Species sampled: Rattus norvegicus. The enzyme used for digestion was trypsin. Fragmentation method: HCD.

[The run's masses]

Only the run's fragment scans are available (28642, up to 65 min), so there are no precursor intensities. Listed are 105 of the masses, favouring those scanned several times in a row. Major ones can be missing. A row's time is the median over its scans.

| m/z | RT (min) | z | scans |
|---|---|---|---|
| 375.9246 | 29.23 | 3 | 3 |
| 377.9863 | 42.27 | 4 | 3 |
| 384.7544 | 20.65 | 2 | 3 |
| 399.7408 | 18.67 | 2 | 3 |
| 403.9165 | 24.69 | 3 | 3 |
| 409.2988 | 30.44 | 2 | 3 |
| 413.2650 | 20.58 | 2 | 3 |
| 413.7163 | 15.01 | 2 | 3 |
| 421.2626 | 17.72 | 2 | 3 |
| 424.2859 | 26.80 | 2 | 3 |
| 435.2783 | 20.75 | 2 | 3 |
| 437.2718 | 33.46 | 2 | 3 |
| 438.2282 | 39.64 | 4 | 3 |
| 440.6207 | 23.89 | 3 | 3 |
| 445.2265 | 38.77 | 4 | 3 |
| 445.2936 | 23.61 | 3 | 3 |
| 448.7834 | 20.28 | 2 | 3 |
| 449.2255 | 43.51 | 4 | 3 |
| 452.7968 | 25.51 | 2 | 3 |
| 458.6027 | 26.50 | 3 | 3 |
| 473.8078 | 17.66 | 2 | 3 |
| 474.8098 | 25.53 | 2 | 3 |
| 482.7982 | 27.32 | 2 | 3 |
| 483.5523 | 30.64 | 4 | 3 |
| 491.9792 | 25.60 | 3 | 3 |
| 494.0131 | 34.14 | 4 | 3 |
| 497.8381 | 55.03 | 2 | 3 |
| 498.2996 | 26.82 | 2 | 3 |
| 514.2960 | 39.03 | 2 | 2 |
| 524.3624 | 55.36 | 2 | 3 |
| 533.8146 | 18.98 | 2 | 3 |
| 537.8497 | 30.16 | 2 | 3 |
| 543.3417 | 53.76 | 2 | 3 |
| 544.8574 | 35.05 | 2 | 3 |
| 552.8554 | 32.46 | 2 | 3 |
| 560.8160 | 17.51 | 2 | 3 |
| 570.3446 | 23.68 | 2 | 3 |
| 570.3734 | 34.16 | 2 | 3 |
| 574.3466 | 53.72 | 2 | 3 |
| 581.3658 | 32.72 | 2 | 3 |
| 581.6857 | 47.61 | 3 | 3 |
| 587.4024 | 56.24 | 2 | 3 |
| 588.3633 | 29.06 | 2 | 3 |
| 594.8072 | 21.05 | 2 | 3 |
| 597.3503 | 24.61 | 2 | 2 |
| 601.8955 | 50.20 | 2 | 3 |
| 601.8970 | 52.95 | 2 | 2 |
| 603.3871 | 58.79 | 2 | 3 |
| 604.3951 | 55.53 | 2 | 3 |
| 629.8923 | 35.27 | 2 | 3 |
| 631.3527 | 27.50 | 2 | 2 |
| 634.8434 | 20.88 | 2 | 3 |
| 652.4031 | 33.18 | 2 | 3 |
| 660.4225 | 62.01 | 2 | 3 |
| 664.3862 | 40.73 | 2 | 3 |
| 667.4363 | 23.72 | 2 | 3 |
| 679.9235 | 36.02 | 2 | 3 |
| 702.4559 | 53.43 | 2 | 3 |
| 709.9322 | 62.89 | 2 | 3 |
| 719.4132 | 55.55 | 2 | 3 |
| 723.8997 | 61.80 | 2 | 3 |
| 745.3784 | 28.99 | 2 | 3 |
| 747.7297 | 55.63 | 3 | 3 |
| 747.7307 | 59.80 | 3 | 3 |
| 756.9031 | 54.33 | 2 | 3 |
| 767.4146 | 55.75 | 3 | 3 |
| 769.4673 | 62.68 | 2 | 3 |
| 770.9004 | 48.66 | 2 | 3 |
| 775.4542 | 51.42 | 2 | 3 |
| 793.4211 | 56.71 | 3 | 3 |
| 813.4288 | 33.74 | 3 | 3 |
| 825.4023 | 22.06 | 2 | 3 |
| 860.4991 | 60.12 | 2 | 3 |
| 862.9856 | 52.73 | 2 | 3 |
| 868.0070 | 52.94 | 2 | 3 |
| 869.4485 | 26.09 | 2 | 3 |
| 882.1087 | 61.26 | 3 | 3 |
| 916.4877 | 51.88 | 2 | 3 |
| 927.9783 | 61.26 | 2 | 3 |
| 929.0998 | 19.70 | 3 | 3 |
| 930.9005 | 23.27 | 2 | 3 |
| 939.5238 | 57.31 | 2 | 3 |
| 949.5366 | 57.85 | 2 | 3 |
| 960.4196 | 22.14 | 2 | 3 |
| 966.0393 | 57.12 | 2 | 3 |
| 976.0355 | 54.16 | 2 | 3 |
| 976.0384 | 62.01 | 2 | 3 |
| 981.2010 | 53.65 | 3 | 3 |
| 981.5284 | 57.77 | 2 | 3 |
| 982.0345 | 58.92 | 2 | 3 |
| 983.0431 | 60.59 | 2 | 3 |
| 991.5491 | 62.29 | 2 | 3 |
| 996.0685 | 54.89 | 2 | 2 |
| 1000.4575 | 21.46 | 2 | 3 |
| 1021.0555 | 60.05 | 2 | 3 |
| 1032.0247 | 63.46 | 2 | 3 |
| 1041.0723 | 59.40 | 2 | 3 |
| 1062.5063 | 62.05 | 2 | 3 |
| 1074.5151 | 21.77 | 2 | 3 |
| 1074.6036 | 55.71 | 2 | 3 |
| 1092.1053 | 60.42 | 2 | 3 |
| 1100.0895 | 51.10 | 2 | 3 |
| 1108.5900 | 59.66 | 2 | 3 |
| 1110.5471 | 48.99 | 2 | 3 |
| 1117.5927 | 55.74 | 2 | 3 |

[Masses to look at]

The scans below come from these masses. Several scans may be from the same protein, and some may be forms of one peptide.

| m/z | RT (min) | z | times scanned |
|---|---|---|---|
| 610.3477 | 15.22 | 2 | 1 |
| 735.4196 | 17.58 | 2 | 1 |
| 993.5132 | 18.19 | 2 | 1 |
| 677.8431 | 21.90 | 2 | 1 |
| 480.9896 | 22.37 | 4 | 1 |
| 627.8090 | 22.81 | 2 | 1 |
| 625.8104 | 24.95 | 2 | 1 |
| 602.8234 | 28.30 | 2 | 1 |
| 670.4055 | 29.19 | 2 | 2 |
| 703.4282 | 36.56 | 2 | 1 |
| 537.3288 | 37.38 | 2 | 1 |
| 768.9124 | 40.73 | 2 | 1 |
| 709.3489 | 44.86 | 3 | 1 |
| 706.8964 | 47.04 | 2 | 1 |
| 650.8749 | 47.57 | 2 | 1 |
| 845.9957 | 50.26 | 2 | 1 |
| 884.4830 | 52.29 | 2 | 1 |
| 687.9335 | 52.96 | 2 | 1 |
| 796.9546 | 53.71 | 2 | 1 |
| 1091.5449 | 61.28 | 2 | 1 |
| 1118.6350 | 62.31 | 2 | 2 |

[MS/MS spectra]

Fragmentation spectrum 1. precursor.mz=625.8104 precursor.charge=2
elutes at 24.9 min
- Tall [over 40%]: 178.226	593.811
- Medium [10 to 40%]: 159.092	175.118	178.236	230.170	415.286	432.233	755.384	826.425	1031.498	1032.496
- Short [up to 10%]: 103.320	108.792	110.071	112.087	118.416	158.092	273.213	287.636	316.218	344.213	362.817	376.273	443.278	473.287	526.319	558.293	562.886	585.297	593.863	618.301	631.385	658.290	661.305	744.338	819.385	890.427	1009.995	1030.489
Annotation:
175.118  y1 +R
432.233  y3 +AW
661.305  y5 +ND
344.213  b1 +(tmt)-N
443.278  b2 +V
819.385  b5 +M(ox)ND
890.427  b6 +A
158.092  y1-NH3
744.338  y6-CH4SO
526.319  b3-CH4SO
755.384  b5-CH4SO
826.425  b6-CH4SO
316.218  a1
415.286  a2
593.811  p-CH4SO 2+
112.087  immonium R-NH3
159.092  immonium W
230.170  intact tag
Sequence: (tmt)-NVM(ox)NDAWR (almost certain)
Source protein: Insulin-degrading enzyme (Ide, P35559)

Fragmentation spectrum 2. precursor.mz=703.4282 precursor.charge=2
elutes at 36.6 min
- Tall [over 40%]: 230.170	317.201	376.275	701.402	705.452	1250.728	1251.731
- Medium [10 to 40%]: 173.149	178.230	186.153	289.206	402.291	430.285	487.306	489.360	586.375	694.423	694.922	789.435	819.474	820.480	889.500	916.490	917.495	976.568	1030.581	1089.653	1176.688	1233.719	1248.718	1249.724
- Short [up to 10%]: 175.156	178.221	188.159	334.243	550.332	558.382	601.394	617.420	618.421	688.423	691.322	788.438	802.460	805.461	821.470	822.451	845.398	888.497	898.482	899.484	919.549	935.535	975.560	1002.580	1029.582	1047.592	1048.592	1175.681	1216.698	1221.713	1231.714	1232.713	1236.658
Annotation:
376.275  y1 +K(tmt)
489.360  y2 +I
617.420  y3 +Q
819.474  y5 +DS
975.560  y7 +GV
317.201  b1 +(tmt)-S
430.285  b2 +L
487.306  b3 +G
586.375  b4 +V
701.402  b5 +D
788.438  b6 +S
916.490  b7 +Q
1029.582  b8 +I
898.482  b7-H2O
289.206  a1
402.291  a2
558.382  a4
888.497  a7
230.170  intact tag
618.421  y3 isotope
789.435  b6 isotope
820.480  y5 isotope
889.500  a7 isotope
899.484  b7-H2O isotope
917.495  b7 isotope
976.568  y7 isotope
1030.581  b8 isotope
Sequence: (tmt)-SLGVDSQIK(tmt) picked at isotope +1 (highly likely)
Source protein: Phospholipase A-2-activating protein (Plaa, P54319)

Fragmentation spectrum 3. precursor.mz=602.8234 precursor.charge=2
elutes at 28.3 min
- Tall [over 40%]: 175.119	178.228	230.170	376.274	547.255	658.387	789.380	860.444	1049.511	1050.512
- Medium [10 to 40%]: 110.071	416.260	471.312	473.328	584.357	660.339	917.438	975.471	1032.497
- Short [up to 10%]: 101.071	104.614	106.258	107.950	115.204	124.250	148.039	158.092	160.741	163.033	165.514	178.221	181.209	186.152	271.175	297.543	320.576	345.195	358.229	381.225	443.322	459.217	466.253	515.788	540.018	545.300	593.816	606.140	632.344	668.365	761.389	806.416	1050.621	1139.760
Annotation:
175.119  y1 +R
416.260  y3 +QL
545.300  y4 +E
658.387  y5 +I
860.444  y7 +SD
345.195  b1 +(tmt)-D
547.255  b3 +SD
660.339  b4 +I
789.380  b5 +E
917.438  b6 +Q
158.092  y1-NH3
271.175  y2-NH3
632.344  a4
761.389  a5
593.816  p-H2O 2+
101.071  immonium Q
230.170  intact tag
Sequence: (tmt)-DSDIEQLR (almost certain)
Source protein: Rho-associated protein kinase 2 (Rock2, Q62868)

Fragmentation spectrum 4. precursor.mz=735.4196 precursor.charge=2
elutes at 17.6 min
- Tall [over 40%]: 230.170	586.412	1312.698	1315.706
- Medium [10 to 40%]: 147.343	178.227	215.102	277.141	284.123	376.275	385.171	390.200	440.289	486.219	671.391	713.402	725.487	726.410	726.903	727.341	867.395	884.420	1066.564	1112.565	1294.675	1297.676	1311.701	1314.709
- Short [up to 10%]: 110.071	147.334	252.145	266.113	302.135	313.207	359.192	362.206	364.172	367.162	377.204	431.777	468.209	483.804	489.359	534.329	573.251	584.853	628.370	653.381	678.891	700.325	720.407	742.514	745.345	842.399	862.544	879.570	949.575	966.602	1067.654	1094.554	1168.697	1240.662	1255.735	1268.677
Annotation:
376.275  y1 +K(tmt)
489.359  y2 +I
586.412  y3 +P
742.514  y4 +R
879.570  y5 +H
440.289  y5 2+
966.602  y6 +S
483.804  y6 2+
1067.654  y7 +T
534.329  y7 2+
1168.697  y8 +T
584.853  y8 2+
1255.735  y9 +S
628.370  y9 2+
678.891  y10 2+ +T
215.102  b2 +(ac)-AT
302.135  b3 +S
884.420  b8
1094.554  b10 +PI
725.487  y4-NH3
862.544  y5-NH3
431.777  y5-NH3 2+
949.575  y6-NH3
284.123  b3-H2O
385.171  b4-H2O
486.219  b5-H2O
573.251  b6-H2O
867.395  b8-NH3
1066.564  a10
726.410  p-H2O 2+
726.903  p-NH3 2+
110.071  immonium H
230.170  intact tag
Sequence: (ac)-ATSTTSHRPIK(tmt) (almost certain)
Source protein: Uncharacterized protein (RGD1562126_predicted, A6JZX3)

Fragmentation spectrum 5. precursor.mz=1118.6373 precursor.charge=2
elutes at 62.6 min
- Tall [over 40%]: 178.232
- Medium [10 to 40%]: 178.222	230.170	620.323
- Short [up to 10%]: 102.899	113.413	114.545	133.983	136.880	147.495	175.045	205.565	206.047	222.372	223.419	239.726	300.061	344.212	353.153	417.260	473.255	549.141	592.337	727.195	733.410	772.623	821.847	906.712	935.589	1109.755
Annotation:
344.212  b1 +(tmt)-N
473.255  b2 +E
620.323  b3 +F
733.410  b4 +I
592.337  a3
230.170  intact tag
Sequence: (tmt)-NEFIPTNFEILALEK(tmt) (highly likely)
Source protein: Insulin-degrading enzyme (Ide, P35559)

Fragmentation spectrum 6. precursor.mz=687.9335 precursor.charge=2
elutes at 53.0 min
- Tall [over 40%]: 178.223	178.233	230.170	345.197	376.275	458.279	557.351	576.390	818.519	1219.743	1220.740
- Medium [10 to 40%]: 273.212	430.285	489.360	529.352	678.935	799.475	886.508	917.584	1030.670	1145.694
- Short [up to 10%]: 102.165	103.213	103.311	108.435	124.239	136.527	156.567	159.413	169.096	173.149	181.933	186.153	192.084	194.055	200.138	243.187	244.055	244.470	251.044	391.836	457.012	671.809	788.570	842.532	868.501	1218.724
Annotation:
376.275  y1 +K(tmt)
489.360  y2 +L
576.390  y3 +S
818.519  y5 +EI
917.584  y6 +V
1030.670  y7 +L
345.197  b1 +(tmt)-D
458.279  b2 +L
557.351  b3 +V
799.475  b5 +EI
886.508  b6 +S
868.501  b6-H2O
430.285  a2
529.352  a3
678.935  p-H2O 2+
230.170  intact tag
Sequence: (tmt)-DLVEISLK(tmt) (almost certain)
Source protein: RIKEN cDNA 1700109H08 gene like (1700109H08Rikl, F1LX06)

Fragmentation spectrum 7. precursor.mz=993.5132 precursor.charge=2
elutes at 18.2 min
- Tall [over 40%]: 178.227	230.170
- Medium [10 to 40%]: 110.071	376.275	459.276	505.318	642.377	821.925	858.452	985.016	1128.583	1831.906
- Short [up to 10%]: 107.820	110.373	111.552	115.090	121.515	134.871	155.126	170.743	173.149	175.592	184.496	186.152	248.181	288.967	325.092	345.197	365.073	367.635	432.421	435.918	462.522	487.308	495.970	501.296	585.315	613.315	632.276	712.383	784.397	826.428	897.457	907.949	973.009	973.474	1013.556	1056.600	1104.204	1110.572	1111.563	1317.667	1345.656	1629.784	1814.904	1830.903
Annotation:
376.275  y1 +K(tmt)
505.318  y2 +E
642.377  y3 +H
858.452  y5 +SE
973.474  y6 +D
345.197  b1 +(tmt)-D
501.296  b2 +R
1013.556  b7
1128.583  b8 +D
487.308  y2-H2O
613.315  b3-NH3
712.383  b4-NH3
826.428  b5-NH3
897.457  b6-NH3
1110.572  b8-H2O
1111.563  b8-NH3
110.071  immonium H
230.170  intact tag
Sequence: (tmt)-DREVNAVDSEHEK(tmt) (highly likely)
Source protein: Insulin-degrading enzyme (Ide, P35559)

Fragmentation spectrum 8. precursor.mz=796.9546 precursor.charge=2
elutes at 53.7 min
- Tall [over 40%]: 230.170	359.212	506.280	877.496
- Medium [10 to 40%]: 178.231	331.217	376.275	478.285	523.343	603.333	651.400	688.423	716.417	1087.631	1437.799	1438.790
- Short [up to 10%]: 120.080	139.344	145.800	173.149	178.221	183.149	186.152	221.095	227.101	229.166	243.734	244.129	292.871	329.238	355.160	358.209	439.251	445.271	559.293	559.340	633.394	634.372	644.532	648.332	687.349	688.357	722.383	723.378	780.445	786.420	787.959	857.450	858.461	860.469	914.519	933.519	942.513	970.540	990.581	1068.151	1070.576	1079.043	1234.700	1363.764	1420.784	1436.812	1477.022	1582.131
Annotation:
376.275  y1 +K(tmt)
523.343  y2 +F
651.400  y3 +Q
780.445  y4 +E
877.496  y5 +P
439.251  y5 2+
990.581  y6 +I
1087.631  y7 +P
1234.700  y8 +F
359.212  b1 +(tmt)-E
506.280  b2 +F
603.333  b3 +P
716.417  b4 +I
942.513  b6 +PE
1070.576  b7 +Q
633.394  y3-H2O
634.372  y3-NH3
860.469  y5-NH3
331.217  a1
478.285  a2
688.423  a4
914.519  a6
227.101  internal PE
355.160  internal PEQ
358.209  internal FPI
120.080  immonium F
230.170  intact tag
Sequence: (tmt)-EFPIPEQFK(tmt) (almost certain)
Source protein: Adenylyl cyclase-associated protein 2 (Cap2, P52481)
Likely co-fragmented peptide: (tmt)-VDDQVAIVFK(tmt) (2+, m/z 796.48): b3 559.293, b4 687.349, b5 786.420, b6 857.450, b7 970.540

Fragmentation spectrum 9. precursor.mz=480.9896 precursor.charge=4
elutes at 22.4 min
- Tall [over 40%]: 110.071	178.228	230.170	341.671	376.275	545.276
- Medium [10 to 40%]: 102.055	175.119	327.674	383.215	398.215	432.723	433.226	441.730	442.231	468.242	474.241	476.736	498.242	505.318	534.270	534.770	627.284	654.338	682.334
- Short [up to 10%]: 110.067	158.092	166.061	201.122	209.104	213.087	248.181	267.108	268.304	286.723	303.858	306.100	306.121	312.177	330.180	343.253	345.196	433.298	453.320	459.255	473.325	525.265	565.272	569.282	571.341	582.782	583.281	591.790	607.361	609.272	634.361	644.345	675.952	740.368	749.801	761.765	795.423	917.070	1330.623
Annotation:
175.119  y1 +R
312.177  y2 +H
383.215  y3 +A
498.242  y4 +D
627.284  y5 +E
740.368  y6 +L
345.196  b1 +(tmt)-D
474.241  b2 +E
545.276  b3 +A
682.334  b4 +H
341.671  b4 2+
795.423  b5 +L
398.215  b5 2+
441.730  b6 2+ +S
534.270  b8 2+ +AN
158.092  y1-NH3
609.272  y5-H2O
432.723  b6-H2O 2+
468.242  b7-H2O 2+
525.265  b8-H2O 2+
582.782  b9-NH3 2+
654.338  a4
476.736  p-NH3 4+
201.122  internal LS
209.104  internal AH
102.055  immonium E
110.071  immonium H
230.170  intact tag
442.231  b6 2+ isotope
Sequence: (tmt)-DEAHLSANNLEDAHR (almost certain)
Source protein: Polyamine-modulated factor 1-binding protein 1 (Pmfbp1, Q9Z221)

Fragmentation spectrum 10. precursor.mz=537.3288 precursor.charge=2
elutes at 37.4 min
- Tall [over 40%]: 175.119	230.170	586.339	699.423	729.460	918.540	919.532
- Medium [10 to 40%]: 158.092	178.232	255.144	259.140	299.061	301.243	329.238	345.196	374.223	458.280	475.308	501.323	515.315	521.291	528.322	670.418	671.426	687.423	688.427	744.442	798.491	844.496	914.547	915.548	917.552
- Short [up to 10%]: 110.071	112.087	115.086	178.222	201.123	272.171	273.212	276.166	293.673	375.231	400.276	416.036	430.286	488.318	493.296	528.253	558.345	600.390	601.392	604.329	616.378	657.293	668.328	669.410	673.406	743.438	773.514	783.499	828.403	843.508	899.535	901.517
Annotation:
175.119  y1 +R
276.166  y2 +T
375.231  y3 +V
488.318  y4 +L
616.378  y5 +Q
729.460  y6 +L
345.196  b1 +(tmt)-D
458.280  b2 +L
586.339  b3 +Q
699.423  b4 +L
798.491  b5 +V
899.535  b6 +T
158.092  y1-NH3
259.140  y2-NH3
430.286  a2
558.345  a3
671.426  a4
528.322  p-H2O 2+
112.087  immonium R-NH3
230.170  intact tag
Sequence: (tmt)-DLQLVTR (almost certain)
Source protein: tRNA pseudouridine(55) synthase (Pus10, A0A0G2K0U8)
Likely co-fragmented peptide: (tmt)-VATVSLPR (2+, m/z 536.34): y2 272.171, b2 400.276, b3 501.323, b4 600.390, b5 687.423, y7 743.438

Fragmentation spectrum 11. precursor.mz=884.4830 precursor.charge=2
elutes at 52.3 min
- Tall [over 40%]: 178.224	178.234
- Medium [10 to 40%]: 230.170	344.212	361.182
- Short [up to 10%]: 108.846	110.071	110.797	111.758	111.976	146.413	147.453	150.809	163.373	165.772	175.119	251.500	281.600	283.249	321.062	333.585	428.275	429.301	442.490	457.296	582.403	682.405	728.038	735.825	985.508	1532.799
Annotation:
175.119  y1 +R
361.182  y3 +GE
985.508  y8
344.212  b1 +(tmt)-N
457.296  b2 +L
682.405  b4 +PQ
429.301  a2
230.170  intact tag
Sequence: (tmt)-NLPQTPWIIDGER (almost certain)
Source protein: tRNA pseudouridine(55) synthase (Pus10, A0A0G2K0U8)

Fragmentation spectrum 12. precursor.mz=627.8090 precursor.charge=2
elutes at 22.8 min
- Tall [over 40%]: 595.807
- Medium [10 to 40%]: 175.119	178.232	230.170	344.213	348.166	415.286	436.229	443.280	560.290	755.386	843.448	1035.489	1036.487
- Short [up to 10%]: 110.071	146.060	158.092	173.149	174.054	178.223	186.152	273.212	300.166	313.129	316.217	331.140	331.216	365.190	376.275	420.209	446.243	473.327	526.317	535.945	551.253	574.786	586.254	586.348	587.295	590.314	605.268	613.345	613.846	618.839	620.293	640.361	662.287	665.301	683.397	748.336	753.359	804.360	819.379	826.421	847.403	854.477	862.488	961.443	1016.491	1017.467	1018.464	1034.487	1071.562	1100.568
Compared with scan 1, this peptide measures about 4.00 Da heavier. The peaks in common include that scan's b1, b2, b5 and y1. Shifted by that mass: scan 1's y3 to 436.229, y5 to 665.301.
Annotation:
175.119  y1 +R
365.190  y2 +W(kyn)
436.229  y3 +A
551.253  y4 +D
665.301  y5 +N
344.213  b1 +(tmt)-N
443.280  b2 +V
590.314  b3 +M(ox)
819.379  b5 +ND
158.092  y1-NH3
348.166  y2-NH3
748.336  y6-CH4SO
847.403  y7-CH4SO
526.317  b3-CH4SO
640.361  b4-CH4SO
755.386  b5-CH4SO
826.421  b6-CH4SO
1016.491  b7-CH4SO
316.217  a1
415.286  a2
595.807  p-CH4SO 2+
230.170  intact tag
Sequence: (tmt)-NVM(ox)NDAW(kyn)R (highly likely)
Source protein: Insulin-degrading enzyme (Ide, P35559)

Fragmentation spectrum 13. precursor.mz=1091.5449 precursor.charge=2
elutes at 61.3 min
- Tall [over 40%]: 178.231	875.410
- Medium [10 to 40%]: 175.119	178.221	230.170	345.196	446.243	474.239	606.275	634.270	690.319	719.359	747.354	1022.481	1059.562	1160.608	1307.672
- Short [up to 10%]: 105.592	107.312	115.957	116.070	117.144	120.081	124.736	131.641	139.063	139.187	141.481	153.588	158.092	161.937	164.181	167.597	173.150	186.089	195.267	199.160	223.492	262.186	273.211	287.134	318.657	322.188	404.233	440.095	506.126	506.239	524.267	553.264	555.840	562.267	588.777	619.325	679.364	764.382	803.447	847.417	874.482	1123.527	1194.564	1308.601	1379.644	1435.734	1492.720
Annotation:
175.119  y1 +R
506.239  y4 +AME
619.325  y5 +L
803.447  y7 +LA
874.482  y8 +A
1059.562  y10 +AN
1160.608  y11 +T
1307.672  y12 +F
1435.734  y13 +Q
345.196  b1 +(tmt)-D
474.239  b2 +E
634.270  b3 +C(cam)
747.354  b4 +L
875.410  b5 +Q
1022.481  b6 +F
1123.527  b7 +T
1194.564  b8 +A
1308.601  b9 +N
1379.644  b10 +A
1492.720  b11 +L
158.092  y1-NH3
287.134  y2-NH3
446.243  a2
606.275  a3
719.359  a4
847.417  a5
120.081  immonium F
230.170  intact tag
Sequence: (tmt)-DEC(cam)LQFTANALALAMER (almost certain)
Source protein: Proteasome subunit beta type-6 (Psmb6, P28073)

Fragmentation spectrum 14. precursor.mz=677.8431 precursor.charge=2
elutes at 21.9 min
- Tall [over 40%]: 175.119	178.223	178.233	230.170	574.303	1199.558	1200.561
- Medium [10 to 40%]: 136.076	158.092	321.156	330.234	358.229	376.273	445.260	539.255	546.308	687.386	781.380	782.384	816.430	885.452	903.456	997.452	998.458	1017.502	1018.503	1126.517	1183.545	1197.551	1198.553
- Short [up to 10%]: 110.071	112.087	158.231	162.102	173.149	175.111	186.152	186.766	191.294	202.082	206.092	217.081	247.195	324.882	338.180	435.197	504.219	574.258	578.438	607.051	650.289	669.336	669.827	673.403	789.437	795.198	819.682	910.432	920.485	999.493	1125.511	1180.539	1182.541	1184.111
Annotation:
175.119  y1 +R
338.180  y2 +Y
539.255  y4 +SN
781.380  y6 +LE
910.432  y7 +E
997.452  y8 +S
358.229  b1 +(tmt)-Q
445.260  b2 +S
574.303  b3 +E
687.386  b4 +L
816.430  b5 +E
903.456  b6 +S
1017.502  b7 +N
158.092  y1-NH3
321.156  y2-NH3
435.197  y3-NH3
650.289  y5-H2O
885.452  b6-H2O
999.493  b7-H2O
330.234  a1
546.308  a3
669.336  p-NH3 2+
202.082  internal SN
217.081  internal SE
112.087  immonium R-NH3
136.076  immonium Y
230.170  intact tag
998.458  y8 isotope
Sequence: (tmt)-QSELESNYR (almost certain)
Source protein: Protein OS-9 (Os9, Q5RKH6)

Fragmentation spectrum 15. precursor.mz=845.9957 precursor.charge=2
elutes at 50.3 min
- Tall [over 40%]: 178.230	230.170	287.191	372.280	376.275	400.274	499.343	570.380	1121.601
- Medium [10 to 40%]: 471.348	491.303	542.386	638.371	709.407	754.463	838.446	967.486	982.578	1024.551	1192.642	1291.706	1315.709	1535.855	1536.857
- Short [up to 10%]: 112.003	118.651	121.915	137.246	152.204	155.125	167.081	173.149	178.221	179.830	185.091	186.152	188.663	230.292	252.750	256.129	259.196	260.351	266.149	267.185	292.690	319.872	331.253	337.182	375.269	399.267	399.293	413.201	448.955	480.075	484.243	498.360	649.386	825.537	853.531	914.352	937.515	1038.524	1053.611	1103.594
Annotation:
376.275  y1 +K(tmt)
491.303  y2 +D
638.371  y3 +F
709.407  y4 +A
838.446  y5 +E
937.515  y6 +V
1024.551  y7 +S
1121.601  y8 +P
1192.642  y9 +A
1291.706  y10 +V
287.191  b1 +(tmt)-G
400.274  b2 +I
499.343  b3 +V
570.380  b4 +A
754.463  b6 +PS
853.531  b7 +V
982.578  b8 +E
1053.611  b9 +A
1315.709  b11 +FD
1103.594  y8-H2O
259.196  a1
372.280  a2
471.348  a3
542.386  a4
825.537  a7
167.081  internal PS-H2O
185.091  internal PS
256.129  internal APS
413.201  internal PSVE
484.243  internal PSVEA
230.170  intact tag
Sequence: (tmt)-GIVAPSVEAFDK(tmt) (almost certain)
Source protein: Adenylyl cyclase-associated protein 2 (Cap2, P52481)

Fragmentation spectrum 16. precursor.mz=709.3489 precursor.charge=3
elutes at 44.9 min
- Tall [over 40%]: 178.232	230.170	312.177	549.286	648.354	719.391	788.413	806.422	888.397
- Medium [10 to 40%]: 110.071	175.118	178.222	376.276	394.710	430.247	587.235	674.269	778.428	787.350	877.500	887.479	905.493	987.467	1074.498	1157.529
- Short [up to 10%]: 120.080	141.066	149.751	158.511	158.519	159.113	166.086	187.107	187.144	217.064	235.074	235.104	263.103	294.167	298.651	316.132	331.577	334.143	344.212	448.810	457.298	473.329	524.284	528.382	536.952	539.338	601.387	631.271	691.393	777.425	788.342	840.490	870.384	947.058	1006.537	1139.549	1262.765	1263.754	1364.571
Annotation:
175.118  y1 +R
312.177  y2 +H
587.235  y4 +C(cam)D
674.269  y5 +S
787.350  y6 +L
888.397  y7 +T
987.467  y8 +V
1074.498  y9 +S
549.286  b3 +(tmt)-GFD
648.354  b4 +V
719.391  b5 +A
806.422  b6 +S
905.493  b7 +V
1139.549  b9 +M(ox)S
294.167  y2-H2O
870.384  y7-H2O
1157.529  y10-CH4SO
788.413  b6-H2O
887.479  b7-H2O
691.393  a5
778.428  a6
877.500  a7
159.113  internal SV-CO
187.107  internal SV
217.064  internal M(ox)S-H2O
235.074  internal M(ox)S
263.103  internal FD
316.132  internal SVM(ox)-H2O
334.143  internal SVM(ox)
110.071  immonium H
120.080  immonium F
230.170  intact tag
Sequence: (tmt)-GFDVASVM(ox)SVTLSC(cam)DHR (highly likely)
Source protein: Dihydrolipoyllysine-residue acetyltransferase component of pyruvate dehydrogenase complex, mitochondrial (Dlat, P08461)

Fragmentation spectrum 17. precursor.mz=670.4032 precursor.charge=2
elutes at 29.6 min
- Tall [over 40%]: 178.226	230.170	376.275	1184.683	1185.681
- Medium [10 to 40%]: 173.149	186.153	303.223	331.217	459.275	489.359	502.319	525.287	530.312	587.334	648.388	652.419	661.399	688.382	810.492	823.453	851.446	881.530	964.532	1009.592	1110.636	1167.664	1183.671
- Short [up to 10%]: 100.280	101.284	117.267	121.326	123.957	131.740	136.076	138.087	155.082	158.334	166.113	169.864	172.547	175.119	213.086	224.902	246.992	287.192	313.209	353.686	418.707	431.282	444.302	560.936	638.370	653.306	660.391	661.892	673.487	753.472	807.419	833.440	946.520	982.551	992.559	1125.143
Annotation:
376.275  y1 +K(tmt)
489.359  y2 +I
652.419  y3 +Y
753.472  y4 +T
810.492  y5 +G
881.530  y6 +A
1009.592  y7 +Q
331.217  b1 +(tmt)-T
459.275  b2 +Q
530.312  b3 +A
587.334  b4 +G
688.382  b5 +T
851.446  b6 +Y
964.532  b7 +I
992.559  y7-NH3
833.440  b6-H2O
946.520  b7-H2O
303.223  a1
431.282  a2
502.319  a3
660.391  a5
823.453  a6
661.399  p-H2O 2+
661.892  p-NH3 2+
136.076  immonium Y
230.170  intact tag
Sequence: (tmt)-TQAGTYIK(tmt) (almost certain)
Source protein: tRNA pseudouridine(55) synthase (Pus10, A0A0G2K0U8)

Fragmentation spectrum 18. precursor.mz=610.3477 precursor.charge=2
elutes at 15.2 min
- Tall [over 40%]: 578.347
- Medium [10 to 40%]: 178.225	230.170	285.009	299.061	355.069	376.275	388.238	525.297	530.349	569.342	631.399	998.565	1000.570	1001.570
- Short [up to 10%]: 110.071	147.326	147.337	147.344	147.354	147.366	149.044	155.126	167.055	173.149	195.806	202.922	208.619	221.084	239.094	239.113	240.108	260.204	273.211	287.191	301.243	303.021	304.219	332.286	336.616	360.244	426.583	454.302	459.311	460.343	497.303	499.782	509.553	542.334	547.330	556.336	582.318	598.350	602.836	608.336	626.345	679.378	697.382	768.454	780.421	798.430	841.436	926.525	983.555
Annotation:
376.275  y1 +K(tmt)
287.191  b1 +(tmt)-G
388.238  b2 +T
525.297  b3 +H
626.345  b4 +T
697.382  b5 +A
459.311  y2-CH4SO
530.349  y3-CH4SO
631.399  y4-CH4SO
768.454  y5-CH4SO
608.336  b4-H2O
780.421  b6-CH4SO
360.244  a2
497.303  a3
598.350  a4
578.347  p-CH4SO 2+
110.071  immonium H
230.170  intact tag
Sequence: (tmt)-GTHTAM(ox)K(tmt) (almost certain)
Source protein: Electron transfer flavoprotein-ubiquinone oxidoreductase, mitochondrial (Etfdh, Q6UPE1)

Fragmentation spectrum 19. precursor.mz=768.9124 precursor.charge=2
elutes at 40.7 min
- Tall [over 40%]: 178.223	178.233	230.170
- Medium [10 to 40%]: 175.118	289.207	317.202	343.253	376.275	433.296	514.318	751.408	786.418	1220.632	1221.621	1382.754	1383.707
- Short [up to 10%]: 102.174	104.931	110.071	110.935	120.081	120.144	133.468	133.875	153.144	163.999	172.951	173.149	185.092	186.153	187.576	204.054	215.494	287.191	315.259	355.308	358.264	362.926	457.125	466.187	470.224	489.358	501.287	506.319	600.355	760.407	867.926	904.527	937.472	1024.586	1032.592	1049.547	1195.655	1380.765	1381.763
Annotation:
175.118  y1 +R
751.408  y6
937.472  y8 +AD
1220.632  y11 +PSV
317.202  b1 +(tmt)-S
501.287  b3 +PS
600.355  b4 +V
786.418  b6 +AD
289.207  a1
760.407  p-NH3 2+
470.224  internal PSVAD
120.081  immonium F
230.170  intact tag
Sequence: (tmt)-SPSVADFSTQIR (highly likely)
Source protein: Cullin-associated NEDD8-dissociated protein 2 (Cand2, Q9R0L4)

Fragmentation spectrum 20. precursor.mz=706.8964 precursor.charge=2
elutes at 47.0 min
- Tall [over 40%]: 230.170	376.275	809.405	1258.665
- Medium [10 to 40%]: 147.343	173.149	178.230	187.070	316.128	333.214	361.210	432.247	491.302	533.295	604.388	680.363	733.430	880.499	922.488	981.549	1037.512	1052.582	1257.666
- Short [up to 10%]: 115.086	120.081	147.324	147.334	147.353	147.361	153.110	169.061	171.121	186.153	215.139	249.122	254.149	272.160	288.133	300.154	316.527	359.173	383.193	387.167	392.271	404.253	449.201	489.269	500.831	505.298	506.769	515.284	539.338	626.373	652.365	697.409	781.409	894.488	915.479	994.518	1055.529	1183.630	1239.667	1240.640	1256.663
Annotation:
376.275  y1 +K(tmt)
491.302  y2 +D
604.388  y3 +I
733.430  y4 +E
880.499  y5 +F
981.549  y6 +T
1052.582  y7 +A
361.210  b1 +(tmt)-M
432.247  b2 +A
533.295  b3 +T
680.363  b4 +F
809.405  b5 +E
922.488  b6 +I
1037.512  b7 +D
515.284  b3-H2O
333.214  a1
404.253  a2
505.298  a3
652.365  a4
781.409  a5
249.122  internal TF
449.201  internal ATFE
120.081  immonium F
230.170  intact tag
Sequence: (tmt)-MATFEIDK(tmt) (almost certain)
Source protein: Insulin-degrading enzyme (Ide, P35559)

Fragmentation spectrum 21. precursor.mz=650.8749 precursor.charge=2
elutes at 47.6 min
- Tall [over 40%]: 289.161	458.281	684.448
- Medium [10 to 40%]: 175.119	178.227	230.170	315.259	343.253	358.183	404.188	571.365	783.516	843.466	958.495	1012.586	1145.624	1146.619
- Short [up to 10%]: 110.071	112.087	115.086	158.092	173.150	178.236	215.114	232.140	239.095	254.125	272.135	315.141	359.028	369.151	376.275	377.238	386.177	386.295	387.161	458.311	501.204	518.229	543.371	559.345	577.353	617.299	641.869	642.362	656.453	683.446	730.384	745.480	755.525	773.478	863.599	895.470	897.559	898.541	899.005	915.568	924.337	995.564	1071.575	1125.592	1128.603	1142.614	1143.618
Annotation:
175.119  y1 +R
232.140  y2 +G
289.161  y3 +G
404.188  y4 +N(deam)
518.229  y5 +N
617.299  y6 +V
730.384  y7 +L
843.466  y8 +I
958.495  y9 +D
343.253  b1 +(tmt)-I
458.281  b2 +D
571.365  b3 +I
684.448  b4 +L
783.516  b5 +V
897.559  b6 +N
1012.586  b7 +N(deam)
158.092  y1-NH3
215.114  y2-NH3
272.135  y3-NH3
386.177  y4-H2O
387.161  y4-NH3
501.204  y5-NH3
995.564  b7-NH3
315.259  a1
543.371  a3
656.453  a4
755.525  a5
641.869  p-H2O 2+
642.362  p-NH3 2+
112.087  immonium R-NH3
230.170  intact tag
Sequence: (tmt)-IDILVNN(deam)GGR (almost certain)
Source protein: Dehydrogenase/reductase 7 (Dhrs7, D4A0T8)

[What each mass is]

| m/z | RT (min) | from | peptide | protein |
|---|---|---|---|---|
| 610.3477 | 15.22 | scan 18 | (tmt)-GTHTAM(ox)K(tmt) | Etfdh |
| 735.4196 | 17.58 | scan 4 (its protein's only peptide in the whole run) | (ac)-ATSTTSHRPIK(tmt) | Uncharacterized protein (A6JZX3) (rests on one peptide) |
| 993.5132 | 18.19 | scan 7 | (tmt)-DREVNAVDSEHEK(tmt) | Ide |
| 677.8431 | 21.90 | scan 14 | (tmt)-QSELESNYR | Os9 |
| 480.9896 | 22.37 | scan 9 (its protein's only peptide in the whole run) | (tmt)-DEAHLSANNLEDAHR | Pmfbp1 (rests on one peptide) |
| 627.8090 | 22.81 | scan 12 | (tmt)-NVM(ox)NDAW(kyn)R | Ide |
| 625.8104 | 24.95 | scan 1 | (tmt)-NVM(ox)NDAWR | Ide |
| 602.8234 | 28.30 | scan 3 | (tmt)-DSDIEQLR | Rock2 |
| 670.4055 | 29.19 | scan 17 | (tmt)-TQAGTYIK(tmt) | Pus10 |
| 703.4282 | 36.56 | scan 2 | (tmt)-SLGVDSQIK(tmt) picked at isotope +1 | Plaa |
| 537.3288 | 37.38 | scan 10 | (tmt)-DLQLVTR | Pus10 |
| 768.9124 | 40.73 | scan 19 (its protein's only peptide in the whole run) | (tmt)-SPSVADFSTQIR | Cand2 (rests on one peptide) |
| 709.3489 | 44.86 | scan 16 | (tmt)-GFDVASVM(ox)SVTLSC(cam)DHR | Dlat |
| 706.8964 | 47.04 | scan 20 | (tmt)-MATFEIDK(tmt) | Ide |
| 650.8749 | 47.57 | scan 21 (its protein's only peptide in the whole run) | (tmt)-IDILVNN(deam)GGR | Dhrs7 (rests on one peptide) |
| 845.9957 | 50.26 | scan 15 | (tmt)-GIVAPSVEAFDK(tmt) | Cap2 |
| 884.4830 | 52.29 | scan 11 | (tmt)-NLPQTPWIIDGER | Pus10 |
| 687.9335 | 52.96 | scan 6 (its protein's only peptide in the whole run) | (tmt)-DLVEISLK(tmt) | RIKEN cDNA 1700109H08 gene like (F1LX06) (rests on one peptide) |
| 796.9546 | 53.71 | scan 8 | (tmt)-EFPIPEQFK(tmt) | Cap2 |
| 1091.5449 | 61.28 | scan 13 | (tmt)-DEC(cam)LQFTANALALAMER | Psmb6 |
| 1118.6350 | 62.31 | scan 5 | (tmt)-NEFIPTNFEILALEK(tmt) | Ide |

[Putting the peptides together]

- Scans 1, 5, 7, 12 and 20: 4 peptides of Insulin-degrading enzyme (Ide, P35559). These scans cover residues 180-200, 528-542 and 649-656 of its 1019 residues.
- Scans 8 and 15: 2 peptides of Adenylyl cyclase-associated protein 2 (Cap2, P52481). These scans cover residues 41-52 and 452-460 of its 477 residues.
- Scans 10, 11 and 17: 3 peptides of tRNA pseudouridine(55) synthase (Pus10, A0A0G2K0U8). These scans cover residues 299-311, 390-396 and 479-486 of its 528 residues.